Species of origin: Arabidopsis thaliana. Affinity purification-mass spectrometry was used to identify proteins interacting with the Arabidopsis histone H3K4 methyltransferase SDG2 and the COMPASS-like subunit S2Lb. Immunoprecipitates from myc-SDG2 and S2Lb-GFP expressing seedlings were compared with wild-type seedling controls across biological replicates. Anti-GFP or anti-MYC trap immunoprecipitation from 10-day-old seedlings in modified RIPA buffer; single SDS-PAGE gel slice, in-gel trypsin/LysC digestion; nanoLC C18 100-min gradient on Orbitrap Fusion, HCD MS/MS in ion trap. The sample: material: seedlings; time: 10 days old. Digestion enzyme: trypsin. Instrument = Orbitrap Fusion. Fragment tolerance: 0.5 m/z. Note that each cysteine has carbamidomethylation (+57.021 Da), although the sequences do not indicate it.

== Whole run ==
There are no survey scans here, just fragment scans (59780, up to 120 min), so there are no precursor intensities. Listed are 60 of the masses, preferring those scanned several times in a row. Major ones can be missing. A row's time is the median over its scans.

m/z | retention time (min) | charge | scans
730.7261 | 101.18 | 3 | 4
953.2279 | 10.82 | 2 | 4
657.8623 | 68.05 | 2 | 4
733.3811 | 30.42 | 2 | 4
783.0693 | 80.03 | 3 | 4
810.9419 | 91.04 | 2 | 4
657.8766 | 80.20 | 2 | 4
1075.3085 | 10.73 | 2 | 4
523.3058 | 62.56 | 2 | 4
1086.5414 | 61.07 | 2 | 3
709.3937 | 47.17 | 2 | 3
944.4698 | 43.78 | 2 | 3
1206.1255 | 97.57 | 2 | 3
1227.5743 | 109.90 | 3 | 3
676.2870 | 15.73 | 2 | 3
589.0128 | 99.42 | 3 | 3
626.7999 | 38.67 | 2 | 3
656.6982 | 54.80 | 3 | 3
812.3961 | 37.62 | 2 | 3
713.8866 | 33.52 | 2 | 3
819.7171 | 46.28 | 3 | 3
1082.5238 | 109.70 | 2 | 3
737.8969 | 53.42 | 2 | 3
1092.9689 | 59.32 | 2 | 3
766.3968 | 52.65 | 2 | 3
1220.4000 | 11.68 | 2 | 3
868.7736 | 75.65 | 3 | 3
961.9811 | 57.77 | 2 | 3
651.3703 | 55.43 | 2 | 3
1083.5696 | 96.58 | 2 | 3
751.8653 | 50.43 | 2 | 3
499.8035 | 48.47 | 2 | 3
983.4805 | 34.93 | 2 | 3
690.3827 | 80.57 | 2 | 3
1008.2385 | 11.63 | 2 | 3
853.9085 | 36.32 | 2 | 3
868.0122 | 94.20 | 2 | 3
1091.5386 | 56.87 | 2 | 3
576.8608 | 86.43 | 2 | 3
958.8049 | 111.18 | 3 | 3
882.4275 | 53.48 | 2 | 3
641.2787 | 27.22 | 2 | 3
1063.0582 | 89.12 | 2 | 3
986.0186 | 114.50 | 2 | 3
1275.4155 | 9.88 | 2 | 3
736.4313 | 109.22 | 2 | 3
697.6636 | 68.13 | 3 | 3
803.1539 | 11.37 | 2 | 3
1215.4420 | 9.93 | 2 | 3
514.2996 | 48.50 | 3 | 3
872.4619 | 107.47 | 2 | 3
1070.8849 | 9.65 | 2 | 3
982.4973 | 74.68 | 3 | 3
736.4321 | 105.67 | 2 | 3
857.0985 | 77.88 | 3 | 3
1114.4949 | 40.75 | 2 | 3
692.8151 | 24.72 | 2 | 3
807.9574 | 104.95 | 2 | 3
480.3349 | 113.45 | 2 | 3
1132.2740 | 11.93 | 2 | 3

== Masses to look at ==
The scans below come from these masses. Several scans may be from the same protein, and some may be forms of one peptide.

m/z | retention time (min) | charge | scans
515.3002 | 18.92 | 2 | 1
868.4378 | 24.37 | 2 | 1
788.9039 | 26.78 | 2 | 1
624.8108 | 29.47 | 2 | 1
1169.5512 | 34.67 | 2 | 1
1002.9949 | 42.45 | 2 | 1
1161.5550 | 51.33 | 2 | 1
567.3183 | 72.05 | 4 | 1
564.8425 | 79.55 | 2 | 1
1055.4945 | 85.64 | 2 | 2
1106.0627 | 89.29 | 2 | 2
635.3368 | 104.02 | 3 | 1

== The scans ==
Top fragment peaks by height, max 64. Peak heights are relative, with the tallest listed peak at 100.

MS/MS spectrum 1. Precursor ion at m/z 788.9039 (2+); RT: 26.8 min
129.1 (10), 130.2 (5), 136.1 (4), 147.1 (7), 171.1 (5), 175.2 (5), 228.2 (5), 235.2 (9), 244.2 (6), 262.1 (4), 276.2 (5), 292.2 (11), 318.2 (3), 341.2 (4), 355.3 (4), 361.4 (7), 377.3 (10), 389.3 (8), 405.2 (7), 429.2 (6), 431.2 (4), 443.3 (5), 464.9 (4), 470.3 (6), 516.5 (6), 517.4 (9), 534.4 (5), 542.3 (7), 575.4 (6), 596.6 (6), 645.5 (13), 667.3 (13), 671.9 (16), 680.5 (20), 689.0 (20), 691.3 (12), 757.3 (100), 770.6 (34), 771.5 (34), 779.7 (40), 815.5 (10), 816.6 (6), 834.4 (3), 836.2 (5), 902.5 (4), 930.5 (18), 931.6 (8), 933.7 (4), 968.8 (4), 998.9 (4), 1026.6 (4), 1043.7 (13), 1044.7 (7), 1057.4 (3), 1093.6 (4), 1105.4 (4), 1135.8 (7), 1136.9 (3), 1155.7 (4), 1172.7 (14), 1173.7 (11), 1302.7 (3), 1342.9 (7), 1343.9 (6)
Explained peaks: 779.7 = precursor-H2O²⁺; 930.5 = y8; 671.9 = y12²⁺; 1172.7 = y10; 1043.7 = y9; 645.5 = y5; 292.2 = b3; 1173.7 = y10 M+1; 377.3 = a4; 815.5 = y7 or b8-H2O; 235.2 = b2; 517.4 = y4; 931.6 = y8 M+1; 389.3 = y3; 147.1 = y1; 1342.9 = y12; 1044.7 = y9 M+1; 405.2 = b4; 1343.9 = y12 M+1; 534.4 = b5; 1155.7 = y10-NH3; 1026.6 = y9-NH3; 1302.7 = b12
Best candidate: SM[Oxidation]GLELDAVKQNQK
How sure: near certain
From: Acetyl-coenzyme A carboxylase carboxyl transferase subunit alpha, chloroplastic (CAC3, Q9LD43)

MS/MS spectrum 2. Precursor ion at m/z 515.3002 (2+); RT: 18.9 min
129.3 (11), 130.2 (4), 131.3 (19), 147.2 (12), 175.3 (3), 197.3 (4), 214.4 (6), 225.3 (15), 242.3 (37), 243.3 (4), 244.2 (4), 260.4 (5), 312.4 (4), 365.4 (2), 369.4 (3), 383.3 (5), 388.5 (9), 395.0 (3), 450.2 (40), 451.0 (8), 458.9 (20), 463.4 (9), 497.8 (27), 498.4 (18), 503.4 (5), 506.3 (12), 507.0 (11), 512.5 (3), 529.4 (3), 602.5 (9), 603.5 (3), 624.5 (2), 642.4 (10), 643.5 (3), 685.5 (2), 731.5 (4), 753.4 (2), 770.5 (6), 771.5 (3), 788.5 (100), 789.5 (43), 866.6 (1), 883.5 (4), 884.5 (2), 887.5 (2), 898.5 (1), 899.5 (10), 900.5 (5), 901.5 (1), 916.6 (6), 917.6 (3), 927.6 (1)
Explained peaks: 788.5 = y7; 789.5 = y7 M+1; 242.3 = b2 or y2-H2O; 458.9 = y8²⁺; 225.3 = b2-NH3; 506.3 = precursor-H2O²⁺; 147.2 = y1; 129.3 = y1-H2O; 899.5 = y8-NH3; 642.4 = b6; 388.5 = y3; 602.5 = y5; 214.4 = a2; 916.6 = y8; 503.4 = y4; 900.5 = y8-NH3 M+1; 260.4 = y2; 731.5 = y6; 883.5 = b8; 917.6 = y8 M+1; 643.5 = b6 M+1; 395.0 = y7²⁺; 603.5 = y5 M+1; 624.5 = b6-H2O; 884.5 = b8 M+1; 753.4 = b7-NH3; 898.5 = y8-H2O; 866.6 = b8-NH3
Best candidate: LQGEVDKLK
How sure: near certain
From: Acetyl-coenzyme A carboxylase carboxyl transferase subunit alpha, chloroplastic (CAC3, Q9LD43)

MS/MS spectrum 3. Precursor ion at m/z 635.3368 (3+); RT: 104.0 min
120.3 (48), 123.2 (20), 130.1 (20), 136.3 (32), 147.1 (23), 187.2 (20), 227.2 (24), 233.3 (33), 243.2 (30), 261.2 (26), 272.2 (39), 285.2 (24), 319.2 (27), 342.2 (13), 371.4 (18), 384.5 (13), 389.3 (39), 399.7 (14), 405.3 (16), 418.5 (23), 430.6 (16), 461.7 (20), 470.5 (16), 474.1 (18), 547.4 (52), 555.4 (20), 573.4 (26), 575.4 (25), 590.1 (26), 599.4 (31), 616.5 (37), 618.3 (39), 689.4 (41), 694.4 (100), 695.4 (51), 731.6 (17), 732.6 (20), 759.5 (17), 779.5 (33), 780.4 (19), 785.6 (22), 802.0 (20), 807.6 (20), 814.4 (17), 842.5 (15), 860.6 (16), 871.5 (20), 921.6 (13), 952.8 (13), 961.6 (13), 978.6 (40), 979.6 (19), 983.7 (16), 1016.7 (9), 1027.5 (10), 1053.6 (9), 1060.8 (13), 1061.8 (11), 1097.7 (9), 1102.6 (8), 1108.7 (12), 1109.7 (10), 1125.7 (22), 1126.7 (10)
Explained peaks: 694.4 = y6; 547.4 = y5; 695.4 = y6 M+1; 120.3 = immonium F; 978.6 = y9; 389.3 = b3; 779.5 = b6; 233.3 = a2; 136.3 = immonium Y; 243.2 = b2-H2O; 319.2 = y3; 261.2 = b2; 147.1 = y1; 1125.7 = y10; 807.6 = y7; 130.1 = y1-NH3; 979.6 = y9 M+1; 780.4 = b6 M+1; 921.6 = y8; 1108.7 = y10-NH3; 1109.7 = y10-NH3 M+1; 1126.7 = y10 M+1; 1097.7 = b9
Best candidate: FIQYNIFGNIFEVTAK
How sure: near certain
From: Mitogen-activated protein kinase 6 (MPK6, Q39026)

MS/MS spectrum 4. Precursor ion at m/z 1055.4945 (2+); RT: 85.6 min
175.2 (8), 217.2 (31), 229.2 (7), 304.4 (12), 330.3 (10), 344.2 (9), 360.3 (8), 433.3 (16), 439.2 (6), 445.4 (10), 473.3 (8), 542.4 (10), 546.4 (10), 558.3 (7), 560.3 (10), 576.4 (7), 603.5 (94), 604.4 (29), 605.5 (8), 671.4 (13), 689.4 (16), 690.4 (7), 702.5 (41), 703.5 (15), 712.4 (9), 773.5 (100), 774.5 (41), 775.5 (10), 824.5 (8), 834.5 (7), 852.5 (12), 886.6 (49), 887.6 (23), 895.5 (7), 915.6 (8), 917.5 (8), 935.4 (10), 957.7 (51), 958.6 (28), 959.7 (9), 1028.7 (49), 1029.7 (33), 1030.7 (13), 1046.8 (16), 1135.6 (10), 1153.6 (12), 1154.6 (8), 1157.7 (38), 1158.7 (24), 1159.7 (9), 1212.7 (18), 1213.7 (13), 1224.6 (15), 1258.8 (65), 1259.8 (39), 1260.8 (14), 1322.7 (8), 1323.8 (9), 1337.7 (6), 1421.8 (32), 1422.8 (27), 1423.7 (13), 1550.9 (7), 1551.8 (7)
Explained peaks: 773.5 = y7; 603.5 = y5; 1258.8 = y12; 957.7 = y9; 886.6 = y8; 1028.7 = y10; 702.5 = y6; 774.5 = y7 M+1; 1259.8 = y12 M+1; 1157.7 = y11; 1029.7 = y10 M+1; 1421.8 = y13; 217.2 = b2; 604.4 = y5 M+1; 958.6 = y9 M+1; 1422.8 = y13 M+1; 1158.7 = y11 M+1; 887.6 = y8 M+1; 689.4 = b6; 1046.8 = precursor-H2O²⁺; 433.3 = y3; 1224.6 = b11; 703.5 = y6 M+1; 671.4 = b6-H2O; 852.5 = b7; 1153.6 = b10; 304.4 = y2; 445.4 = b4; 935.4 = b8-H2O; 546.4 = y4; 560.3 = b5; 330.3 = b3; 542.4 = b5-H2O; 1135.6 = b10-H2O; 175.2 = y1; 1154.6 = b10 M+1; 824.5 = a7; 1551.8 = y14 M+1; 834.5 = b7-H2O; 690.4 = b6 M+1; 1550.9 = y14; 1337.7 = b12
Best candidate: SEIDDEYTEAAIAVGLEER
How sure: near certain
From: Acetyl-coenzyme A carboxylase carboxyl transferase subunit alpha, chloroplastic (CAC3, Q9LD43)

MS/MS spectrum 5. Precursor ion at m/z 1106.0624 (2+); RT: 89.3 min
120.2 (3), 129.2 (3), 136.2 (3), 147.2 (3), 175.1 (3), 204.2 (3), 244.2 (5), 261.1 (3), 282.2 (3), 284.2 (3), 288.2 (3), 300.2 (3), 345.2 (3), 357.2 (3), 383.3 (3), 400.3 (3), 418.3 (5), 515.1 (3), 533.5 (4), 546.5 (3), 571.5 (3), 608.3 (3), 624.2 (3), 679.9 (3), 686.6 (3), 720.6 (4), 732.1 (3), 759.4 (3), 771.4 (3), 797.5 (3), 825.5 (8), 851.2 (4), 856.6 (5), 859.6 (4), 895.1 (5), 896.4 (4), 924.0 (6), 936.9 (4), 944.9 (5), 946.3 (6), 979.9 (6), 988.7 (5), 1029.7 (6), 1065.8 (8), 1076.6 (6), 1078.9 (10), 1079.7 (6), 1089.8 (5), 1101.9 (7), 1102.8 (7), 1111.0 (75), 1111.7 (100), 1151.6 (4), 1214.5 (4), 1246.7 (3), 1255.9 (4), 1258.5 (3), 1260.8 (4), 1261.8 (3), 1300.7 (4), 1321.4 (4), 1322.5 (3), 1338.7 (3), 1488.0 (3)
Explained peaks: nothing assigned
Best candidate: no reliable match

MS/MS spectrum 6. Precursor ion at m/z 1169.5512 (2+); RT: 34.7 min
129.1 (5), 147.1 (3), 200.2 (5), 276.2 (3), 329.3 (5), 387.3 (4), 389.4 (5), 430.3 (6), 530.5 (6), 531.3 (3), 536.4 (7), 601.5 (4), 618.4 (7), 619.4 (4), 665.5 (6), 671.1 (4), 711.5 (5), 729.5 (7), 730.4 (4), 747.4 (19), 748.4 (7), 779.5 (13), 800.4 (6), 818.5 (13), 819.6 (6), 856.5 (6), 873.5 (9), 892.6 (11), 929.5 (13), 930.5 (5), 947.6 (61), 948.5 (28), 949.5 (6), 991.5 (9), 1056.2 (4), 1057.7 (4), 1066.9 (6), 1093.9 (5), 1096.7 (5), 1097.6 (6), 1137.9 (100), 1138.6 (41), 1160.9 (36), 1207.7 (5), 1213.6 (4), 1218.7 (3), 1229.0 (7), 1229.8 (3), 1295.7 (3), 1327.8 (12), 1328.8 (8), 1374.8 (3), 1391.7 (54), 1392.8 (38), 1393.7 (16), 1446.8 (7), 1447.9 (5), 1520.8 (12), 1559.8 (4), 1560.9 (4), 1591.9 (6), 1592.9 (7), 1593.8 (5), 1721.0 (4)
Explained peaks: 947.6 = b9; 1391.7 = y12; 1392.8 = y12 M+1; 1160.9 = precursor-H2O²⁺; 948.5 = b9 M+1; 747.4 = b7; 818.5 = b8; 779.5 = y6; 929.5 = b9-H2O; 1520.8 = y13; 892.6 = y7; 991.5 = y8; 748.4 = b7 M+1; 618.4 = b6; 536.4 = y4; 729.5 = b7-H2O; 1592.9 = y14 M+1; 1446.8 = b14; 800.4 = b8-H2O; 1591.9 = y14; 819.6 = b8 M+1; 665.5 = y5; 430.3 = b4; 1207.7 = y10; 389.4 = y3; 200.2 = b2; 1447.9 = b14 M+1; 129.1 = y1-H2O; 329.3 = b3; 1560.9 = b15 M+1; 1559.8 = b15; 1721.0 = y15; 276.2 = y2; 1374.8 = y12-NH3; 147.1 = y1; 1218.7 = b12
Best candidate: AKETSTEAEPSSEVLNEM[Oxidation]IEK
How sure: near certain
From: Acetyl-coenzyme A carboxylase carboxyl transferase subunit alpha, chloroplastic (CAC3, Q9LD43)

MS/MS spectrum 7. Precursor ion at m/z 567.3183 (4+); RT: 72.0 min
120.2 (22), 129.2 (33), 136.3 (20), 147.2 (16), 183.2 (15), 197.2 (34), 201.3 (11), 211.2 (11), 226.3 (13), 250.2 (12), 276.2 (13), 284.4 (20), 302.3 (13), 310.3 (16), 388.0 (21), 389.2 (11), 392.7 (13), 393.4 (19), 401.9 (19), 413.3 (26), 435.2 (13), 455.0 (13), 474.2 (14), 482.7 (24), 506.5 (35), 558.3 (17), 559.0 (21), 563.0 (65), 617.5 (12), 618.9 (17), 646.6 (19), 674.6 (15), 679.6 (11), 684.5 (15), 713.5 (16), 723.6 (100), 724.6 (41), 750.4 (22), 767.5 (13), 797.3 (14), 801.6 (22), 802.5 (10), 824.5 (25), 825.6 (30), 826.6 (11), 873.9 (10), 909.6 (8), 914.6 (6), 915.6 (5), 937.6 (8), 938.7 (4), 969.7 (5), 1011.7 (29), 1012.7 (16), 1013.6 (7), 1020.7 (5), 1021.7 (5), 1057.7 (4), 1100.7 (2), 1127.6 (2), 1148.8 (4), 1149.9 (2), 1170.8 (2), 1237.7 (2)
Explained peaks: 723.6 = y13²⁺; 563.0 = precursor-H2O⁴⁺; 506.5 = y9²⁺; 129.2 = y1-H2O; 1011.7 = y9; 482.7 = y13³⁺; 801.6 = y7; 120.2 = immonium F; 646.6 = y17³⁺; 618.9 = b11-H2O²⁺; 713.5 = y6-NH3 or y19³⁺; 1012.7 = y9 M+1; 147.2 = y1; 797.3 = y14²⁺; 276.2 = y2; 617.5 = y5; 802.5 = y7 M+1; 909.6 = y16-H2O²⁺; 914.6 = y8; 1148.8 = y10; 1237.7 = b11-NH3; 1149.9 = y10 M+1; 1100.7 = b10-NH3
Best candidate: QSITDKFPTVHPLAIDLIEK selected as M+1
How sure: near certain
From: Mitogen-activated protein kinase 6 (MPK6, Q39026)

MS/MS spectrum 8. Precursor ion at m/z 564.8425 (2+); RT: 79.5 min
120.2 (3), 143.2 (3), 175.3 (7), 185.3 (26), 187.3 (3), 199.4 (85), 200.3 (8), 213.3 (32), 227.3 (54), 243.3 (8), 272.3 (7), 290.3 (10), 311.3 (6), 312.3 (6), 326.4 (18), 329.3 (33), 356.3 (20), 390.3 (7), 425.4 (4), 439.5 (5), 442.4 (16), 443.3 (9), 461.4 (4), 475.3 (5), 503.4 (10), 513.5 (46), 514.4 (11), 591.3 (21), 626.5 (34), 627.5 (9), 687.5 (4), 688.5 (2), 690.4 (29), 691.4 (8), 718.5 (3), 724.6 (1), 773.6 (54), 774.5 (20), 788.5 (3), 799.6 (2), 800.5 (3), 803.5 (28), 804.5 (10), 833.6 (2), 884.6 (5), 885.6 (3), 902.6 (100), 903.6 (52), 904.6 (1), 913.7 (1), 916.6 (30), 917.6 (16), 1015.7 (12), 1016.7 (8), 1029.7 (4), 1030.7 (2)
Explained peaks: 902.6 = y8; 199.4 = a2; 227.3 = b2; 773.6 = y7; 903.6 = y8 M+1; 513.5 = y5; 626.5 = y6; 329.3 = y3; 774.5 = y7 M+1; 356.3 = b3; 442.4 = y4; 1015.7 = y9; 514.4 = y5 M+1; 503.4 = b4; 627.5 = y6 M+1; 1016.7 = y9 M+1; 175.3 = y1; 272.3 = y2; 312.3 = y3-NH3; 311.3 = y3-H2O; 475.3 = a4; 884.6 = y8-H2O; 687.5 = b6; 425.4 = y4-NH3; 120.2 = immonium F; 800.5 = b7; 688.5 = b6 M+1
Best candidate: LLEFIAIGPR
How sure: near certain
From: Vesicle-fusing ATPase (NSF, Q9M0Y8)

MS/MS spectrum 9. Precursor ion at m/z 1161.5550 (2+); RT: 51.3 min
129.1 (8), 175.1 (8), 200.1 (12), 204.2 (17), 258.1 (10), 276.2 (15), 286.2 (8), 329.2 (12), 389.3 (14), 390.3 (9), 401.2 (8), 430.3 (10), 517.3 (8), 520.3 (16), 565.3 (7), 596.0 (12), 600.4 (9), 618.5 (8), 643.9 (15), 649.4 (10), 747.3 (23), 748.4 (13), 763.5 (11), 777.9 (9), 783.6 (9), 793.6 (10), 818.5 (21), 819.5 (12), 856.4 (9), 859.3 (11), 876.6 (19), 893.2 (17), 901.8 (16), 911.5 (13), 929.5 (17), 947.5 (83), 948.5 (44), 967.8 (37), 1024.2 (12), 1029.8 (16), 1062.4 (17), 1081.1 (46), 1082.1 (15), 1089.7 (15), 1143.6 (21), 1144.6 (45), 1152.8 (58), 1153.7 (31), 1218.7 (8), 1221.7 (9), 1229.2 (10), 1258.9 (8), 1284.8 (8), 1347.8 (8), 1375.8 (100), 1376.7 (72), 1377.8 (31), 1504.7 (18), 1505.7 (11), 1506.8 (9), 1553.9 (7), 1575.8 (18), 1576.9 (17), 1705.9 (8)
Against scan 6, this peptide measures about 15.99 Da lighter. The peaks in common include that scan's b4, b6, b7, b8, b9, b12, y2 and y3. Shifted by that mass: that scan's y4 to 520.3, y5 to 649.4, y6 to 763.5, y7 to 876.6, y12 to 1375.8.
Explained peaks: 1375.8 = y12; 947.5 = b9; 1376.7 = y12 M+1; 1152.8 = precursor-H2O²⁺; 948.5 = b9 M+1; 967.8 = b18²⁺; 747.3 = b7; 818.5 = b8; 876.6 = y7; 1575.8 = y14; 1504.7 = y13; 929.5 = b9-H2O; 1576.9 = y14 M+1; 1062.4 = y19²⁺; 520.3 = y4; 276.2 = y2; 389.3 = y3; 748.4 = b7 M+1; 1024.2 = b19²⁺; 200.1 = b2; 329.2 = b3; 819.5 = b8 M+1; 1505.7 = y13 M+1; 763.5 = y6; 258.1 = y2-H2O; 430.3 = b4; 649.4 = y5; 600.4 = b6-H2O; 517.3 = b5; 129.1 = y1-H2O; 618.5 = b6; 1218.7 = b12; 1347.8 = b13
Best candidate: AKETSTEAEPSSEVLNEMIEK
How sure: near certain
From: Acetyl-coenzyme A carboxylase carboxyl transferase subunit alpha, chloroplastic (CAC3, Q9LD43)

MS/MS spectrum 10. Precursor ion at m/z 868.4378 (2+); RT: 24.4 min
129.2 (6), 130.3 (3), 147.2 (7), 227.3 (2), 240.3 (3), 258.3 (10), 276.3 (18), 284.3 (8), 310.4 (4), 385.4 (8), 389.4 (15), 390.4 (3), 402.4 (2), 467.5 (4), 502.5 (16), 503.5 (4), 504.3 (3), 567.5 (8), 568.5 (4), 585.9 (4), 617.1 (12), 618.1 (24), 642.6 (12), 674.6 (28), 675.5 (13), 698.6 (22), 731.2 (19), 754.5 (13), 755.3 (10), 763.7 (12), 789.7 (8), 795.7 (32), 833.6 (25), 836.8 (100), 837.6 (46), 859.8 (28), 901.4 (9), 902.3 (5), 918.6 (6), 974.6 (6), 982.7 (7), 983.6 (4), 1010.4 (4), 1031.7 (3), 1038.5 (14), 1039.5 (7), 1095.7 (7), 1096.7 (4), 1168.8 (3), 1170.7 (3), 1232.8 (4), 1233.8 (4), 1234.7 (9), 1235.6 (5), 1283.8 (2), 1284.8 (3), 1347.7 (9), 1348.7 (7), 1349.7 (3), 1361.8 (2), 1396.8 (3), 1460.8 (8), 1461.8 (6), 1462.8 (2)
Explained peaks: 795.7 = b14²⁺; 674.6 = b12²⁺; 859.8 = precursor-H2O²⁺; 618.1 = b11²⁺; 698.6 = y6; 731.2 = b13²⁺; 276.3 = y2; 502.5 = y4; 389.4 = y3; 1038.5 = b9; 754.5 = b7; 617.1 = y10²⁺; 258.3 = y2-H2O; 901.4 = b8; 1234.7 = b11; 1347.7 = b12; 1460.8 = b13; 789.7 = y13²⁺; 982.7 = y8; 1095.7 = y9; 1039.5 = b9 M+1; 1348.7 = b12 M+1; 147.2 = y1; 1461.8 = b13 M+1; 129.2 = y1-H2O; 902.3 = b8 M+1; 1235.6 = b11 M+1; 1232.8 = y10; 983.6 = y8 M+1; 503.5 = y4 M+1; 1096.7 = y9 M+1; 1010.4 = a9; 1233.8 = y10 M+1; 390.4 = y3 M+1; 1361.8 = y11
Best candidate: ASSEEHLM[Oxidation]HPVLIEK
How sure: near certain
From: Acetyl-coenzyme A carboxylase carboxyl transferase subunit alpha, chloroplastic (CAC3, Q9LD43)

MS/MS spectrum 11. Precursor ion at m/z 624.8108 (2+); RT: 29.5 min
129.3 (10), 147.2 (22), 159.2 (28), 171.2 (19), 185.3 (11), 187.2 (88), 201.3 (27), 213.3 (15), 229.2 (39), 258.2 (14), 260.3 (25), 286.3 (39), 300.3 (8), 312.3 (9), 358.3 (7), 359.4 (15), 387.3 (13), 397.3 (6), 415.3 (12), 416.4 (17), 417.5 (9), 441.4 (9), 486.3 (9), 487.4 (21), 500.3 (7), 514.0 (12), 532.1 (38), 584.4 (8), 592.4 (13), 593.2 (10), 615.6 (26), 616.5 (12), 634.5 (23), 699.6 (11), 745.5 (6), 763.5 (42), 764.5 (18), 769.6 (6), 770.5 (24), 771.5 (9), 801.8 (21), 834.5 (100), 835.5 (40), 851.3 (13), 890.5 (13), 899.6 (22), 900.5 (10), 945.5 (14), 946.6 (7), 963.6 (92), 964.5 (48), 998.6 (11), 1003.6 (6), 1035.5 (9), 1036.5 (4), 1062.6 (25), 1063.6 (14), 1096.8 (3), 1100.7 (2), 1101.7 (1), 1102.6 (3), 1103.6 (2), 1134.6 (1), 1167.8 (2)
Explained peaks: 834.5 = y8; 963.6 = y9; 187.2 = b2; 964.5 = y9 M+1; 763.5 = y7; 835.5 = y8 M+1; 286.3 = b3; 532.1 = y10²⁺; 159.2 = a2; 1062.6 = y10; 260.3 = y2; 634.5 = y6; 147.2 = y1; 487.4 = y5; 764.5 = y7 M+1; 416.4 = y4; 359.4 = y3; 1063.6 = y10 M+1; 258.2 = a3; 945.5 = y9-H2O; 890.5 = b9; 387.3 = a4; 415.3 = b4; 129.3 = y1-H2O; 486.3 = b5; 397.3 = b4-H2O; 745.5 = y7-H2O; 1102.6 = b11; 1103.6 = b11 M+1
Best candidate: GEVEAEM[Oxidation]AGVLK
How sure: near certain
From: Acetyl-coenzyme A carboxylase carboxyl transferase subunit alpha, chloroplastic (CAC3, Q9LD43)

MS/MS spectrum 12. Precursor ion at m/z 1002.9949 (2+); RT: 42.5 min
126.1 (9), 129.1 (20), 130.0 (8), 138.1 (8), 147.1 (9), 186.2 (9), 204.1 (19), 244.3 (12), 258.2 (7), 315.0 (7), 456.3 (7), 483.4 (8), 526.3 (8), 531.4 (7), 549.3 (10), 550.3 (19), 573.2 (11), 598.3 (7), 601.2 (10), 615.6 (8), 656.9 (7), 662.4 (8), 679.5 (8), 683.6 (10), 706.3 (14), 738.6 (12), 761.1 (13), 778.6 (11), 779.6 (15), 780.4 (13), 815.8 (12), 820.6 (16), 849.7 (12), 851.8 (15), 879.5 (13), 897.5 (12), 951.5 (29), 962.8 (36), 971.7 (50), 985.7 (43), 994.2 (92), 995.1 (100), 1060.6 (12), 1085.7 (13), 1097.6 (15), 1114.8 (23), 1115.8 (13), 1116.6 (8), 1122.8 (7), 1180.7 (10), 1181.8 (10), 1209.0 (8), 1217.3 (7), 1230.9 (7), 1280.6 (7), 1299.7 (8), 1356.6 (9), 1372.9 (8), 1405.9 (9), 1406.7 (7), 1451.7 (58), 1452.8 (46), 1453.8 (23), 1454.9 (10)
Explained peaks: 994.2 = precursor-H2O²⁺; 129.1 = y1-H2O; 706.3 = b6; 1085.7 = y9; 573.2 = b5-H2O; 1356.6 = b12-NH3; 147.1 = y1; 1299.7 = y11
Best candidate: QLSM[Oxidation]DDLTKPVEEENIK
How sure: very likely
From: Vesicle-fusing ATPase (NSF, Q9M0Y8)

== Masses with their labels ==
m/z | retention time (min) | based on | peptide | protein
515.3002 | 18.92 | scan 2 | LQGEVDKLK | CAC3
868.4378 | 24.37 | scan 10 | ASSEEHLM[Oxidation]HPVLIEK | CAC3
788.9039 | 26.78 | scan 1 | SM[Oxidation]GLELDAVKQNQK | CAC3
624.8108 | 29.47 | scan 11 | GEVEAEM[Oxidation]AGVLK | CAC3
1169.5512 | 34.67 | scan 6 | AKETSTEAEPSSEVLNEM[Oxidation]IEK | CAC3
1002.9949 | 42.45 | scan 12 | QLSM[Oxidation]DDLTKPVEEENIK | NSF
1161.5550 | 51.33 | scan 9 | AKETSTEAEPSSEVLNEMIEK | CAC3
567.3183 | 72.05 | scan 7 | QSITDKFPTVHPLAIDLIEK selected as M+1 | MPK6
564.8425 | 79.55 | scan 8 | LLEFIAIGPR | NSF
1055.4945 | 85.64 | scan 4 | SEIDDEYTEAAIAVGLEER | CAC3
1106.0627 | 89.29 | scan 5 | unknown | -
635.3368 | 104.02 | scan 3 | FIQYNIFGNIFEVTAK | MPK6

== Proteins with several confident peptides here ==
- Scans 1, 2, 4, 6, 9, 10 and 11: 6 peptides of Acetyl-coenzyme A carboxylase carboxyl transferase subunit alpha, chloroplastic (CAC3, Q9LD43). These scans cover residues 435-443, 449-469, 472-490, 501-515 and 610-635 of its 769 residues.
- Scans 3 and 7: 2 peptides of Mitogen-activated protein kinase 6 (MPK6, Q39026). These scans cover residues 46-61 and 308-327 of its 395 residues.
- Scans 8 and 12: 2 peptides of Vesicle-fusing ATPase (NSF, Q9M0Y8). These scans cover residues 453-469 and 602-611 of its 742 residues.